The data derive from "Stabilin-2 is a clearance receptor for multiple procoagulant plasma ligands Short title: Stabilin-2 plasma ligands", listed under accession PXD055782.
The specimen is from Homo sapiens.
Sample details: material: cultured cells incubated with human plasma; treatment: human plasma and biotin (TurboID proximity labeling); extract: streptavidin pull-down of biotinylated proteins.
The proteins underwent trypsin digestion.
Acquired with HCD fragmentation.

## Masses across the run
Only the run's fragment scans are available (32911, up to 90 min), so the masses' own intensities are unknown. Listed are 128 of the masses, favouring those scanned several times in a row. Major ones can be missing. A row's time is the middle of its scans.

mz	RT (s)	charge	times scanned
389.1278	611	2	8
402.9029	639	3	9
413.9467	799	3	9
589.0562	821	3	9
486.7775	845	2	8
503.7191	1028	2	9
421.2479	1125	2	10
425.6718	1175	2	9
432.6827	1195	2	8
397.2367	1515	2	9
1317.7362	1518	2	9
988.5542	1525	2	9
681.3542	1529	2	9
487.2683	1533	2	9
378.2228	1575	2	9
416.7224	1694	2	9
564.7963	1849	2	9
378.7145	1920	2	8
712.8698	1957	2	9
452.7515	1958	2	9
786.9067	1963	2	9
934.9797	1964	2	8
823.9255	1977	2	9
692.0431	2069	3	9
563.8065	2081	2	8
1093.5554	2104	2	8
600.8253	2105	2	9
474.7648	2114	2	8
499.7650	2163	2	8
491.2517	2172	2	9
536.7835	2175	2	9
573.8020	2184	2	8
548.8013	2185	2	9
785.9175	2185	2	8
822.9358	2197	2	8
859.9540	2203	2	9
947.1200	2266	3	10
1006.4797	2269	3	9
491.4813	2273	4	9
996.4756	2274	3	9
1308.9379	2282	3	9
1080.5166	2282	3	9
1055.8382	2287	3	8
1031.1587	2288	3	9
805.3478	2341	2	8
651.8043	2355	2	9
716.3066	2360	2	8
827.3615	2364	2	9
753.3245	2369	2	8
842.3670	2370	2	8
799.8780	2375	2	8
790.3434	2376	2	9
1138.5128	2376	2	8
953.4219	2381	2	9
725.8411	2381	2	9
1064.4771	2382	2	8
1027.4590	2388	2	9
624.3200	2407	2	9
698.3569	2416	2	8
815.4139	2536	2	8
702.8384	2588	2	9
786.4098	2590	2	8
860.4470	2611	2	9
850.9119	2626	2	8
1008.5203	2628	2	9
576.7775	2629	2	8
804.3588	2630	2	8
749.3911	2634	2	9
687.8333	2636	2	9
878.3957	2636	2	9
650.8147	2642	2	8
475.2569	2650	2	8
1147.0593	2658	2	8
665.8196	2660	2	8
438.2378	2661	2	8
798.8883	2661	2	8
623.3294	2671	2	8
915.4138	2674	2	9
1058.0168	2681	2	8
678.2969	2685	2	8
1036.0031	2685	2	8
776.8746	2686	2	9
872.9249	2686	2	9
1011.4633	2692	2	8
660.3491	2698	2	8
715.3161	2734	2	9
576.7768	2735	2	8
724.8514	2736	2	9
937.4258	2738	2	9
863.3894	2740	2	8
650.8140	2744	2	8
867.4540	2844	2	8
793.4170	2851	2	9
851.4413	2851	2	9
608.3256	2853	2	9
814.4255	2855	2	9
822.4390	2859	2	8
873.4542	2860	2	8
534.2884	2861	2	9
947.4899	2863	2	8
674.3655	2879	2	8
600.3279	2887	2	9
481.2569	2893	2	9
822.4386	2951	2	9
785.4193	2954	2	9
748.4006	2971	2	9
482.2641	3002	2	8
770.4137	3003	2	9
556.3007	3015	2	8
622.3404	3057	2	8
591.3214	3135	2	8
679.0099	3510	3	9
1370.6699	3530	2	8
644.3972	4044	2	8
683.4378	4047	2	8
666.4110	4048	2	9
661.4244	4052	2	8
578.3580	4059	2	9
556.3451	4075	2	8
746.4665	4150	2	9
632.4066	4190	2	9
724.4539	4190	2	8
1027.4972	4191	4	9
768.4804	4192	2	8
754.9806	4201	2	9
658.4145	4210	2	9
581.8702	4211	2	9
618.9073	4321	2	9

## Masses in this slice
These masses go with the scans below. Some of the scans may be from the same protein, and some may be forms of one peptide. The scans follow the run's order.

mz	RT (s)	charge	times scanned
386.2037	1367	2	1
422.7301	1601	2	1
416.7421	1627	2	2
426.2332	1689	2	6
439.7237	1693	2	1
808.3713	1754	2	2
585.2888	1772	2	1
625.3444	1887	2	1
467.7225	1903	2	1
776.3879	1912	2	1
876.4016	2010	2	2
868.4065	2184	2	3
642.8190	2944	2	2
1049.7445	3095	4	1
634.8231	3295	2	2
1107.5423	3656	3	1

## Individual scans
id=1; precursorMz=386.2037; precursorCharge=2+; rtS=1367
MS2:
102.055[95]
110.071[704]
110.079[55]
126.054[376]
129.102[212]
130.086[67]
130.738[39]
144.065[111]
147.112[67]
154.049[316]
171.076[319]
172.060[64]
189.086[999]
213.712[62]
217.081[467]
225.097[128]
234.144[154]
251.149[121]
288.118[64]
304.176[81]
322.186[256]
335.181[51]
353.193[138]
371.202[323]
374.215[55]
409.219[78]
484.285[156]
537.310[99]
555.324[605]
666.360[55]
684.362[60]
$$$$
Possible peptides:
  SEALHSK: 99%
From: Transcription termination factor 1 (TTF1, Q15361)
Annotated peaks: 102.06 immonium E | 110.07 immonium H | 129.10 y1-H2O | 130.09 y1-NH3 | 147.11 y1 | 189.09 a2 | 217.08 b2 | 225.10 int HS | 234.14 y2 | 251.15 int LH | 288.12 b3 | 322.19 int ALH | 353.19 y3-H2O | 371.20 y3 | 409.22 int ALHS | 484.29 y4 | 537.31 y5-H2O | 555.32 y5 | 666.36 y6-H2O | 684.36 y6

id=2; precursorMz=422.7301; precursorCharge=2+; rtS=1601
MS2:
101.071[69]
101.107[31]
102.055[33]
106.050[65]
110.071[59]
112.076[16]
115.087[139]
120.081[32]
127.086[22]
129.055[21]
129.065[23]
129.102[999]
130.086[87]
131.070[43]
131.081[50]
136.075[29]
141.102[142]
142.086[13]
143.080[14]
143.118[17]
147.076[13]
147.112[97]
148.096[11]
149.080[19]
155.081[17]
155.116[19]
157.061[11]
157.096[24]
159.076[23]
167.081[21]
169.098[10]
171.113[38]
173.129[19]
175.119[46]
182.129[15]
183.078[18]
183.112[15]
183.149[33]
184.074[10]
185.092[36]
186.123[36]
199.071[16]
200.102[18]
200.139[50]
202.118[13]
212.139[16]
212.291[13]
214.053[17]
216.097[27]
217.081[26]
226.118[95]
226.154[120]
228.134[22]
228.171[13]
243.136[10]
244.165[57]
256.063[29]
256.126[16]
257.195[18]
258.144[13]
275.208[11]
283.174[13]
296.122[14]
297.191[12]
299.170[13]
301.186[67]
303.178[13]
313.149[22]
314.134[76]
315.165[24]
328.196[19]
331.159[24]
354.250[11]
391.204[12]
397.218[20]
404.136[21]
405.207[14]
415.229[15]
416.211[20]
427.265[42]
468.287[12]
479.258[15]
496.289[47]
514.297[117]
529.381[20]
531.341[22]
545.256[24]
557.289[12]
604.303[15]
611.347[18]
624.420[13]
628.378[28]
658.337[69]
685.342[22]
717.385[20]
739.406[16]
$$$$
Possible peptides:
  KAQVSPQS: 99%
From: Serine/arginine repetitive matrix protein 1 (SRRM1, Q8IYB3)
Annotated peaks: 101.07 immonium Q | 101.11 a1 | 106.05 y1 | 182.13 b2-H2O | 183.11 b2-NH3 | 200.14 b2 | 216.10 y2-H2O | 217.08 y2-NH3 | 313.15 y3-H2O | 314.13 y3-NH3 | 328.20 b3 | 331.16 y3 | 427.27 b4 | 496.29 b5-H2O | 514.30 b5 | 611.35 b6 | 739.41 b7

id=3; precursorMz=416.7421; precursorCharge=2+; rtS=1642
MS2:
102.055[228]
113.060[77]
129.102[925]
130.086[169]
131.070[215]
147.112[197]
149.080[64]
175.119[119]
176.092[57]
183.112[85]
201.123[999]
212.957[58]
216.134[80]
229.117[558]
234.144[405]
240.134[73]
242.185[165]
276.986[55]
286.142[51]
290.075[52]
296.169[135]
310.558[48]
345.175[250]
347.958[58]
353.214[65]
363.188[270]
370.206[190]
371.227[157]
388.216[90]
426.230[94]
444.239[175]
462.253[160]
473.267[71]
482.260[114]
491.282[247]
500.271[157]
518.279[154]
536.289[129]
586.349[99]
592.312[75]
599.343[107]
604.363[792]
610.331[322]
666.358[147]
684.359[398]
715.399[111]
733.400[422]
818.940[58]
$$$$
Possible peptides:
  VELKESK: 99%
From: Lipopolysaccharide-binding protein (LBP, P18428)
Annotated peaks: 102.06 immonium E | 129.10 y1-H2O | 130.09 y1-NH3 | 147.11 y1 | 201.12 a2 | 216.13 y2-H2O | 229.12 b2 | 234.14 y2 | 242.19 int LK | 345.18 y3-H2O | 363.19 y3 | 371.23 int ELK | 473.27 y4-H2O | 491.28 y4 | 500.27 int ELKE | 586.35 y5-H2O | 599.34 b5 | 604.36 y5 | 715.40 y6-H2O | 733.40 y6

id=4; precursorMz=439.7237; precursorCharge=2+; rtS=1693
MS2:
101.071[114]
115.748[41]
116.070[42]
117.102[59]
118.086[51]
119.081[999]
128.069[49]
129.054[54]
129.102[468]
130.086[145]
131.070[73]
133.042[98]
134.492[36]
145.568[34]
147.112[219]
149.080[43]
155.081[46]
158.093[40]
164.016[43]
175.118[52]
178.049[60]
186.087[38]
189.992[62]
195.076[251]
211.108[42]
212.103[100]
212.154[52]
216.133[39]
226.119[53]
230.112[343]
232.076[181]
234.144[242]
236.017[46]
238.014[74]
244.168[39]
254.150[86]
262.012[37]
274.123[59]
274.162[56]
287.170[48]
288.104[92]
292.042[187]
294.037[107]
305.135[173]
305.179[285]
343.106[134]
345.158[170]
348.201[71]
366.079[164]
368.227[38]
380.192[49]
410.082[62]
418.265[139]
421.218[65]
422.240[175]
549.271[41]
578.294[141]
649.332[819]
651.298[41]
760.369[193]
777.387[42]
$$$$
Possible peptides:
  TQAC(+57.02)LASK: 99%
From: Transcription termination factor 1 (TTF1, Q15361)
Annotated peaks: 101.07 immonium Q | 129.10 y1-H2O | 130.09 y1-NH3 | 133.04 immonium C(cam) | 147.11 y1 | 212.10 b2-H2O | 216.13 y2-H2O | 230.11 b2 | 234.14 y2 | 287.17 y3-H2O | 305.18 y3 | 345.16 int AC(+57.02)L | 380.19 y7-H2O²⁺ | 418.27 y4 | 578.29 y5 | 649.33 y6 | 760.37 y7-NH3 | 777.39 y7

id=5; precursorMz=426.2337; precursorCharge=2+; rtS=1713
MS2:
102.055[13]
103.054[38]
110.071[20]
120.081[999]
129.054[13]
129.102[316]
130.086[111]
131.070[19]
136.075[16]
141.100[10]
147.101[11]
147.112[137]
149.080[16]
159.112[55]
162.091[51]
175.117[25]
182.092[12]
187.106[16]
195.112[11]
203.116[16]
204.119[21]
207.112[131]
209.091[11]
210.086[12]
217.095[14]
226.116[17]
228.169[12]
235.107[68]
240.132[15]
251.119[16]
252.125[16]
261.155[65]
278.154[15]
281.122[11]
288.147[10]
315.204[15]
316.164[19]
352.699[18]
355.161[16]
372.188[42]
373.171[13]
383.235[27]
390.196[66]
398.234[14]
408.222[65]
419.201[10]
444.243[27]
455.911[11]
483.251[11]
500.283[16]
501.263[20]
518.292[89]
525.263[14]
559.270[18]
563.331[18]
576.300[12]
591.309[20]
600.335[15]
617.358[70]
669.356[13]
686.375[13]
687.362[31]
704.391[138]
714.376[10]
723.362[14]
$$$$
Possible peptides:
  FSVKENK: 99%
From: Transcription termination factor 1 (TTF1, Q15361)
Annotated peaks: 102.06 immonium E | 120.08 immonium F | 129.10 y1-H2O | 130.09 y1-NH3 | 147.11 y1 | 159.11 int SV-CO | 187.11 int SV | 207.11 a2 | 217.10 b2-H2O | 228.17 int VK | 235.11 b2 | 261.16 y2 | 315.20 int SVK | 316.16 b3-H2O | 352.70 y6²⁺ | 372.19 y3-H2O | 373.17 y3-NH3 | 390.20 y3 | 444.24 int SVKE | 500.28 y4-H2O | 501.26 y4-NH3 | 518.29 y4 | 591.31 b5 | 600.34 y5-NH3 | 617.36 y5 | 686.38 y6-H2O | 687.36 y6-NH3 | 704.39 y6

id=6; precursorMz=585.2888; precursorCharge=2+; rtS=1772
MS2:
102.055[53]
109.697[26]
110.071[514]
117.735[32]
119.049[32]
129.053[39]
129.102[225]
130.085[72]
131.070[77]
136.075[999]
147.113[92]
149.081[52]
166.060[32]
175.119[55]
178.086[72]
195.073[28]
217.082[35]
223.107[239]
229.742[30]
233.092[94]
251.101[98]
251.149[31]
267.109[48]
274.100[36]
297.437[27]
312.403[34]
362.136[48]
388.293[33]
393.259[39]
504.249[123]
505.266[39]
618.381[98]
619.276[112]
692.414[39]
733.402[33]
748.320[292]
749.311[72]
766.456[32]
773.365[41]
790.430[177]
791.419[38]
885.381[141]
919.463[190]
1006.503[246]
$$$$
Possible peptides:
  YSEGDTEKLK: 99%
From: Transcription termination factor 1 (TTF1, Q15361)
Annotated peaks: 102.06 immonium E | 129.10 y1-H2O | 130.09 y1-NH3 | 136.08 immonium Y | 147.11 y1 | 217.08 int SE | 223.11 a2 | 233.09 b2-H2O | 251.10 b2 | 274.10 int SEG | 362.14 b3-H2O | 388.29 y3 | 618.38 y5 | 733.40 y6 | 790.43 y7 | 919.46 y8 | 1006.50 y9

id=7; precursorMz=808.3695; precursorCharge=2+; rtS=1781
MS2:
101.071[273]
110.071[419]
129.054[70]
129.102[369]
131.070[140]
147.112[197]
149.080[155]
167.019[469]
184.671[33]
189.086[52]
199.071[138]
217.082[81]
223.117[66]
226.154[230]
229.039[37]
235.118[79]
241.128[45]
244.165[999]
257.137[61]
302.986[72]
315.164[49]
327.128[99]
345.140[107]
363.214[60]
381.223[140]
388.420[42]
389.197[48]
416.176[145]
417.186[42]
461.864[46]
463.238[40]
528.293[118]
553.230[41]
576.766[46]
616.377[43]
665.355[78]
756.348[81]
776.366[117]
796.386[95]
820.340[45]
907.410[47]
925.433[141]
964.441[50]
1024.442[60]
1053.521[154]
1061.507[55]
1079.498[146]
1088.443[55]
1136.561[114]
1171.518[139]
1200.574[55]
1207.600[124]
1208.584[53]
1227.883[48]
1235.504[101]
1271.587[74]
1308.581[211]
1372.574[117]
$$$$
Possible peptides:
  DTQAM(+15.99)KEMHFHPK: 99%
From: Pyruvate carboxylase, mitochondrial (PC, P11498)
Annotated peaks: 101.07 immonium Q | 110.07 immonium H | 129.10 y1-H2O | 147.11 y1 | 189.09 a2 | 199.07 b2-H2O | 217.08 b2 | 226.15 y2-H2O | 235.12 int HP | 244.17 y2 | 327.13 b3-H2O | 345.14 b3 | 363.21 y3-H2O | 381.22 y3 | 416.18 b4 | 528.29 y4 | 553.23 int MHFH | 665.36 y5 | 756.35 b7-CH4SO | 776.37 p-CH4SO²⁺ | 796.39 y6 | 820.34 b7 | 907.41 y7-H2O | 925.43 y7 | 1024.44 b9-CH4SO | 1053.52 y8 | 1088.44 b9 | 1136.56 y9-CH4SO | 1171.52 b10-CH4SO | 1200.57 y9 | 1207.60 y10-CH4SO | 1235.50 b10 | 1271.59 y10 | 1308.58 b11-CH4SO | 1372.57 b11

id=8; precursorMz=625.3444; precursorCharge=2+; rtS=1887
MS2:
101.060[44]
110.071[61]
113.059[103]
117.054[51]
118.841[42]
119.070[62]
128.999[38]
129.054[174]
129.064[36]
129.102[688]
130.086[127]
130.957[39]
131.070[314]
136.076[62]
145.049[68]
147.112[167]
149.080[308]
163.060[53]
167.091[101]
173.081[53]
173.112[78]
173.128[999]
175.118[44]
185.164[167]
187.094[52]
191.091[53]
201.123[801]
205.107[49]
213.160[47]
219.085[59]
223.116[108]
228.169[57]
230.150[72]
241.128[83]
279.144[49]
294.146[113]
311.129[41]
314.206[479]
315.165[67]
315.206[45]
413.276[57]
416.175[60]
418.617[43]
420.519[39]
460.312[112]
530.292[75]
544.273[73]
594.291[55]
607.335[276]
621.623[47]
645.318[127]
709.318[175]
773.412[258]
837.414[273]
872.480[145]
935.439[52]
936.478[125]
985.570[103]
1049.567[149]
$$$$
Possible peptides:
  SILVKDTQAM(+15.99)K: 99%
From: Pyruvate carboxylase, mitochondrial (PC, P11498)
Annotated peaks: 129.10 y1-H2O | 130.09 y1-NH3 | 147.11 y1 | 173.13 a2 | 185.16 int LV-CO | 201.12 b2 | 213.16 int LV | 228.17 int VK | 230.15 y2-CH4SO | 294.15 y2 | 314.21 b3 | 413.28 b4 | 416.18 int DTQA | 530.29 y5-CH4SO | 594.29 y5 | 645.32 y6-CH4SO | 709.32 y6 | 773.41 y7-CH4SO | 837.41 y7 | 872.48 y8-CH4SO | 936.48 y8 | 985.57 y9-CH4SO | 1049.57 y9

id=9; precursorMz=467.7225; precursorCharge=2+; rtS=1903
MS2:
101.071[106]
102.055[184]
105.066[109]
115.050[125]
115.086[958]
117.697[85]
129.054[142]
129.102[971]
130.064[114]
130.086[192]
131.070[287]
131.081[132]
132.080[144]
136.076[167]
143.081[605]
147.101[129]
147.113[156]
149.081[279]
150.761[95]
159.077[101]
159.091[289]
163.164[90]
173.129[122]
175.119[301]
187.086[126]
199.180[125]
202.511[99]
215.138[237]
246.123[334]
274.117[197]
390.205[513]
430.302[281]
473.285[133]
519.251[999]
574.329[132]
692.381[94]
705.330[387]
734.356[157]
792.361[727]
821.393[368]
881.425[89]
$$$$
Possible peptides:
  AASWESQR: 99%
From: Transcription termination factor 1 (TTF1, Q15361)
Annotated peaks: 101.07 immonium Q | 102.06 immonium E | 115.09 a2 | 131.08 int AS-CO | 143.08 b2 | 159.08 int AS | 159.09 immonium W | 175.12 y1 | 246.12 int SW-CO | 274.12 int SW | 390.21 y3 | 519.25 y4 | 705.33 y5 | 792.36 y6

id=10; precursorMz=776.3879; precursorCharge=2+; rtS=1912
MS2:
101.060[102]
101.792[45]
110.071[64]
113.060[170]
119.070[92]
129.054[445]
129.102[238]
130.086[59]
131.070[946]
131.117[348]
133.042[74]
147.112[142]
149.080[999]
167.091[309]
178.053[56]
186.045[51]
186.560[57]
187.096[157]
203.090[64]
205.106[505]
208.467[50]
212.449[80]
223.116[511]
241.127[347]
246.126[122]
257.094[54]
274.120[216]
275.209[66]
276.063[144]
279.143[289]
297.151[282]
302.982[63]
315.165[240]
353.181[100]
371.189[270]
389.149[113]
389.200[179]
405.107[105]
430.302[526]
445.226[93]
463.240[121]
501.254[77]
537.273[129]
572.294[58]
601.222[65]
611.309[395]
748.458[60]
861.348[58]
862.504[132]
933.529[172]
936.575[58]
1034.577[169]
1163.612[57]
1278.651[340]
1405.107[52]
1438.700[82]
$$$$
Possible peptides:
  IC(+57.02)DETANATSTLKK: 99%
From: Transcription termination factor 1 (TTF1, Q15361)
Annotated peaks: 129.10 y1-H2O | 130.09 y1-NH3 | 133.04 immonium C(cam) | 147.11 y1 | 246.13 a2 | 274.12 b2 | 275.21 y2 | 389.15 b3 | 601.22 b5-H2O | 748.46 y7 | 862.50 y8 | 933.53 y9 | 1034.58 y10 | 1163.61 y11 | 1278.65 y12 | 1438.70 y13

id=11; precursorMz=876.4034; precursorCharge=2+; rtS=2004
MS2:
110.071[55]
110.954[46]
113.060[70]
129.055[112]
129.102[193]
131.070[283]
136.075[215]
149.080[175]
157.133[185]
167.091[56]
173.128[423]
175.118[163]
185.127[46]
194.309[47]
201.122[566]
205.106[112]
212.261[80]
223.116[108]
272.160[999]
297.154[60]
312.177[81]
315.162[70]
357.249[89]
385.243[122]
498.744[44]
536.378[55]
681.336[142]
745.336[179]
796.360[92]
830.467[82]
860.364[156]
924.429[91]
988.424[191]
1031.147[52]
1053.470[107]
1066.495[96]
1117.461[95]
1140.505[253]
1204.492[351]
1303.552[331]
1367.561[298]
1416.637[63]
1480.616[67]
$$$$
Possible peptides:
  TVAIYSEQDTGQM(+15.99)HR: 99%
From: Pyruvate carboxylase, mitochondrial (PC, P11498)
Annotated peaks: 110.07 immonium H | 136.08 immonium Y | 157.13 int AI-CO | 173.13 a2 | 175.12 y1 | 185.13 int AI | 201.12 b2 | 272.16 b3 | 312.18 y2 | 357.25 a4 | 385.24 b4 | 681.34 y6-CH4SO | 745.34 y6 | 796.36 y7-CH4SO | 860.36 y7 | 924.43 y8-CH4SO | 988.42 y8 | 1053.47 y9-CH4SO | 1117.46 y9 | 1140.51 y10-CH4SO | 1204.49 y10 | 1303.55 y11-CH4SO | 1367.56 y11 | 1416.64 y12-CH4SO

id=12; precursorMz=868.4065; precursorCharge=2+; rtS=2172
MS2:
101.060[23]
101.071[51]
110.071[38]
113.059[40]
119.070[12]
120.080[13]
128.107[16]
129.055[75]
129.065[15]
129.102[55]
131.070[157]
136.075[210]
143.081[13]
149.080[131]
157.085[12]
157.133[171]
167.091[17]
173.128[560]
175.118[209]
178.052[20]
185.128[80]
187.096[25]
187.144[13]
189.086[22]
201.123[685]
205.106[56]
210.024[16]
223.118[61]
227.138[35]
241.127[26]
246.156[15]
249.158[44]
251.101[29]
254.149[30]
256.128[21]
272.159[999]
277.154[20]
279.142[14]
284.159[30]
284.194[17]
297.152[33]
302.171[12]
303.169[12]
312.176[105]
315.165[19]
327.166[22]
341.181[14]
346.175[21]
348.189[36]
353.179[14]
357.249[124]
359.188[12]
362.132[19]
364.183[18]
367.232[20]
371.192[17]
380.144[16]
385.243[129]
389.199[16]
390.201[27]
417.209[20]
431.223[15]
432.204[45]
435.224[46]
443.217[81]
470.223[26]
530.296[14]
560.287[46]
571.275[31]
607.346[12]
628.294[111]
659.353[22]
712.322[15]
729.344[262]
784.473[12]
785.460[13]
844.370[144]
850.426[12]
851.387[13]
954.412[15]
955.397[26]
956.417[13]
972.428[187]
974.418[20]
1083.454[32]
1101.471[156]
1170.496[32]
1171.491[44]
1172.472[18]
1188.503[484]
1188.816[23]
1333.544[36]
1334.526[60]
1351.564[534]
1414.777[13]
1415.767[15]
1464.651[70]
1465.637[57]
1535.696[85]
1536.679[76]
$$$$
Compared with scan 11, this peptide measures about 15.99 Da lighter. Recurring here: scan 11's b2, b3, b4, y1 and y2. Shifted by that mass: scan 11's y6 to 729.34, y7 to 844.37, y8 to 972.43, y9 to 1101.47, y10 to 1188.50.
Possible peptides:
  TVAIYSEQDTGQMHR: 99%
From: Pyruvate carboxylase, mitochondrial (PC, P11498)
Annotated peaks: 101.07 immonium Q | 110.07 immonium H | 136.08 immonium Y | 157.13 int AI-CO | 173.13 a2 | 175.12 y1 | 185.13 int AI | 201.12 b2 | 249.16 int IY-CO | 251.10 int YS | 254.15 b3-H2O | 272.16 b3 | 277.15 int IY | 284.19 int VAI | 312.18 y2 | 346.18 int IYS-H2O | 348.19 int AIY | 357.25 a4 | 362.13 int YSE-H2O | 364.18 int IYS | 367.23 b4-H2O | 380.14 int YSE | 385.24 b4 | 435.22 int AIYS | 443.22 y3 | 530.30 b5-H2O | 571.28 y4 | 628.29 y5 | 712.32 y6-NH3 | 729.34 y6 | 844.37 y7 | 954.41 y8-H2O | 955.40 y8-NH3 | 972.43 y8 | 1083.45 y9-H2O | 1101.47 y9 | 1170.50 y10-H2O | 1171.49 y10-H2O 13C | 1188.50 y10 | 1333.54 y11-H2O | 1351.56 y11 | 1464.65 y12 | 1535.70 y13

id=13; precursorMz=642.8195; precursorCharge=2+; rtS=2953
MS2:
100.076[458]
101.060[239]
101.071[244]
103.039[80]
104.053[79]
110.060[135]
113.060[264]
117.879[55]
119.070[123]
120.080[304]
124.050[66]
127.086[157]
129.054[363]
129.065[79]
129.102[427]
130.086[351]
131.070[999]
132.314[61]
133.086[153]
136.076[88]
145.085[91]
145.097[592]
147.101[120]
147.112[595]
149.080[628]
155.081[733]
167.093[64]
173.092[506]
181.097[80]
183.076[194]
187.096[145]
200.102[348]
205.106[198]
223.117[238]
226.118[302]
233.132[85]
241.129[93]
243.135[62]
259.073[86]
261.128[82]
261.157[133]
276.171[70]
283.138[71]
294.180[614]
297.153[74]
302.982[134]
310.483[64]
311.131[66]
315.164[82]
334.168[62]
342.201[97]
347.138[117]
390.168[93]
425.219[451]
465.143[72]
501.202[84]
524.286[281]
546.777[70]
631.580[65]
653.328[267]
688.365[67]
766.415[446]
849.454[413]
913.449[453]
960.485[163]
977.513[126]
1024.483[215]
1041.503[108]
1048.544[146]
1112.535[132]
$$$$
Possible peptides:
  ATAQM(+15.99)LEVMFK: 99%
From: Lipopolysaccharide-binding protein (LBP, P18428)
Annotated peaks: 101.07 immonium Q | 104.05 immonium M | 120.08 immonium F | 129.10 y1-H2O | 130.09 y1-NH3 | 145.10 a2 | 147.11 y1 | 155.08 b2-H2O | 173.09 b2 | 200.10 int AQ | 226.12 b3-H2O | 243.14 int LE | 276.17 y2-H2O | 294.18 y2 | 342.20 int LEV | 347.14 int AQM(+15.99) | 390.17 int M(+15.99)LE | 425.22 y3 | 524.29 y4 | 653.33 y5 | 766.42 y6 | 849.45 y7-CH4SO | 913.45 y7 | 977.51 y8-CH4SO | 1024.48 y8-NH3 | 1041.50 y8 | 1048.54 y9-CH4SO | 1112.54 y9

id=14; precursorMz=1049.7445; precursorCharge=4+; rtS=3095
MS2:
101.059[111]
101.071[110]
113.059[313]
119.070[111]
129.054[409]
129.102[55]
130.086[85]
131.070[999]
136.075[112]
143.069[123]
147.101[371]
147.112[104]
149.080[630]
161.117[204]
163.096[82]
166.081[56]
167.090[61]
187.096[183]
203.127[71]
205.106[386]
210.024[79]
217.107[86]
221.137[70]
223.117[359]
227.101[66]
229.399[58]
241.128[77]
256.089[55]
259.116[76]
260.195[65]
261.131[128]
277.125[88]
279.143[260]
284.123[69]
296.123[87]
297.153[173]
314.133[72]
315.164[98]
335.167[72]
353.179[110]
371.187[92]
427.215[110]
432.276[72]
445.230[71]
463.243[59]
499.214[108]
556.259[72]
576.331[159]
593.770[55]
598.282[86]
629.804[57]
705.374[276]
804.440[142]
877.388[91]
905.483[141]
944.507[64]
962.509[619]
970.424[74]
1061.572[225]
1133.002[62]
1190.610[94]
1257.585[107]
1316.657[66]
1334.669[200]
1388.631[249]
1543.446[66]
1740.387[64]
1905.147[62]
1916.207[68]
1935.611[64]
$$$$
Possible peptides:
  KSNHQEFEAVAM(+15.99)PESLESAYPEGSQVGSEVGTVEGSTALK: 85%
  something else: 15%
From: Transcription termination factor 1 (TTF1, Q15361)
Annotated peaks: 101.07 immonium Q | 129.10 y1-H2O | 130.09 y1-NH3 | 136.08 immonium Y | 147.11 y1 | 260.20 y2 | 284.12 int PEG | 296.12 int PES-H2O | 297.15 int SQV-H2O | 314.13 int PES | 315.16 int SQV | 371.19 int EAVA | 427.22 int PESL | 432.28 y4 | 499.21 int PEGSQ | 556.26 int PESLE | 576.33 y6 | 598.28 int PEGSQV | 705.37 y7 | 804.44 y8 | 905.48 y9 | 944.51 y10-H2O | 962.51 y10 | 1061.57 y11 | 1133.00 b20²⁺ | 1190.61 y12 | 1316.66 y14-H2O | 1334.67 y14 | 1388.63 b12

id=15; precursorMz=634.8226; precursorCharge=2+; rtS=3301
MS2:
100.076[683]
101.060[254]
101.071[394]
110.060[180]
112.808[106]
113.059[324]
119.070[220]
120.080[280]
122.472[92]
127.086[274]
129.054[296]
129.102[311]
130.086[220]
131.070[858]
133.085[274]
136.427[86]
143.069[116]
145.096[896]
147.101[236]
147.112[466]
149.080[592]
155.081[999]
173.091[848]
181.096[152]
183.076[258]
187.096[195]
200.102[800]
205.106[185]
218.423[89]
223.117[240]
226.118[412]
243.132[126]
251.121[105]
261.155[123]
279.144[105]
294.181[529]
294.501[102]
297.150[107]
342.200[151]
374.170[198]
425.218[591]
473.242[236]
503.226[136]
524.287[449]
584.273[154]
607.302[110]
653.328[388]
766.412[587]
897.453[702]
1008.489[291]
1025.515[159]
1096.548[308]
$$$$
Compared with scan 13, this peptide measures about 15.99 Da lighter. Recurring here: scan 13's b2, y1, y2, y3, y4, y5 and y6. Shifted by that mass: that scan's y7 to 897.45, y8 to 1025.52, y9 to 1096.55.
Possible peptides:
  ATAQMLEVMFK: 99%
From: Lipopolysaccharide-binding protein (LBP, P18428)
Annotated peaks: 101.07 immonium Q | 120.08 immonium F | 129.10 y1-H2O | 130.09 y1-NH3 | 145.10 a2 | 147.11 y1 | 155.08 b2-H2O | 173.09 b2 | 200.10 int AQ | 226.12 b3-H2O | 243.13 int LE | 294.18 y2 | 342.20 int LEV | 374.17 int MLE | 425.22 y3 | 473.24 int MLEV | 503.23 b5 | 524.29 y4 | 653.33 y5 | 766.41 y6 | 897.45 y7 | 1008.49 y8-NH3 | 1025.52 y8 | 1096.55 y9

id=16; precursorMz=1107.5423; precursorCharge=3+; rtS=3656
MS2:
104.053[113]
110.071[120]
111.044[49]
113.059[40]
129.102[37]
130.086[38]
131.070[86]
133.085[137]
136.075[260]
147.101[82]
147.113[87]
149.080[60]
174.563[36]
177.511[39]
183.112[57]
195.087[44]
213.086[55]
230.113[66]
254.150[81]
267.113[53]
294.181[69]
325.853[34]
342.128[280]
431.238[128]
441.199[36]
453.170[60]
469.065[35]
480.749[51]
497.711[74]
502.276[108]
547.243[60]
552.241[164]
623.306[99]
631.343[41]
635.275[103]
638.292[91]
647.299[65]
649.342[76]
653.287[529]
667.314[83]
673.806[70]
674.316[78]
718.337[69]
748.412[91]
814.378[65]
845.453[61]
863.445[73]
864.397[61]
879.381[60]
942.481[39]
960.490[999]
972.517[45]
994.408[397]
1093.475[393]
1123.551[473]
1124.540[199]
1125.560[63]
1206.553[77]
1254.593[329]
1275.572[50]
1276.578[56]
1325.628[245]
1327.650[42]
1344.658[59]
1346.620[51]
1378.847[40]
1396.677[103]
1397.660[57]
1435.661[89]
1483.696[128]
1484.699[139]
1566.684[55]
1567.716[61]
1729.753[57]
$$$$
Possible peptides:
  ELVDRH(+15.99)GEEVTPEDVLSAAMYPDVFAHFK picked at isotope +3: 50%
  ELVDRHGEEVTP(+15.99)EDVLSAAMYPDVFAHFK picked at isotope +3: 40%
From: Pyruvate carboxylase, mitochondrial (PC, P11498)
Annotated peaks for the leading candidate: 104.05 immonium M | 110.07 immonium H | 129.10 y1-H2O | 130.09 y1-NH3 | 136.08 immonium Y | 147.11 y1 | 213.09 int PD | 230.11 int SAA | 294.18 y2 | 342.13 int PED | 431.24 y3 | 441.20 int PEDV | 480.75 y8²⁺ | 502.28 y4 | 649.34 y5 | 667.31 int PDVFAH | 748.41 y6 | 863.45 y7 | 942.48 y8-H2O | 960.49 y8 | 1123.55 y9 | 1254.59 y10 | 1276.58 b23-H2O²⁺ | 1325.63 y11 | 1396.68 y12 | 1435.66 b26-NH3²⁺ | 1483.70 y13 | 1484.70 y13 13C

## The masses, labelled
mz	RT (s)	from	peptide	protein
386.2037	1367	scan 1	SEALHSK	TTF1
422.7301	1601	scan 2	KAQVSPQS	SRRM1
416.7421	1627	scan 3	VELKESK	LBP
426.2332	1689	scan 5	FSVKENK	TTF1
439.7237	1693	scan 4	TQAC(+57.02)LASK	TTF1
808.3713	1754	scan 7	DTQAM(+15.99)KEMHFHPK	PC
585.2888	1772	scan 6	YSEGDTEKLK	TTF1
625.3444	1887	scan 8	SILVKDTQAM(+15.99)K	PC
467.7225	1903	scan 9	AASWESQR	TTF1
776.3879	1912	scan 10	IC(+57.02)DETANATSTLKK	TTF1
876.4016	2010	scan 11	TVAIYSEQDTGQM(+15.99)HR	PC
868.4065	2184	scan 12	TVAIYSEQDTGQMHR	PC
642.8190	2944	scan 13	ATAQM(+15.99)LEVMFK	LBP
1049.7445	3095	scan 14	KSNHQEFEAVAM(+15.99)PESLESAYPEGSQVGSEVGTVEGSTALK	TTF1
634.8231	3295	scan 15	ATAQMLEVMFK	LBP
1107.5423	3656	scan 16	ELVDRH(+15.99)GEEVTPEDVLSAAMYPDVFAHFK picked at isotope +3 (site uncertain)	PC

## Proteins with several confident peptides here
- Scans 1, 4, 5, 6, 9, 10 and 14: 7 peptides of Transcription termination factor 1 (TTF1, Q15361). These scans cover residues 72-85, 156-162, 175-182, 338-377, 442-449, 539-545 and 620-629 of its 905 residues.
- Scans 3, 13 and 15: 2 peptides of Lipopolysaccharide-binding protein (LBP, P18428). These scans cover residues 238-248 and 409-415 of its 481 residues.
- Scans 7, 8, 11, 12 and 16: 4 peptides of Pyruvate carboxylase, mitochondrial (PC, P11498). These scans cover residues 63-77, 993-1021 and 1086-1103 of its 1178 residues.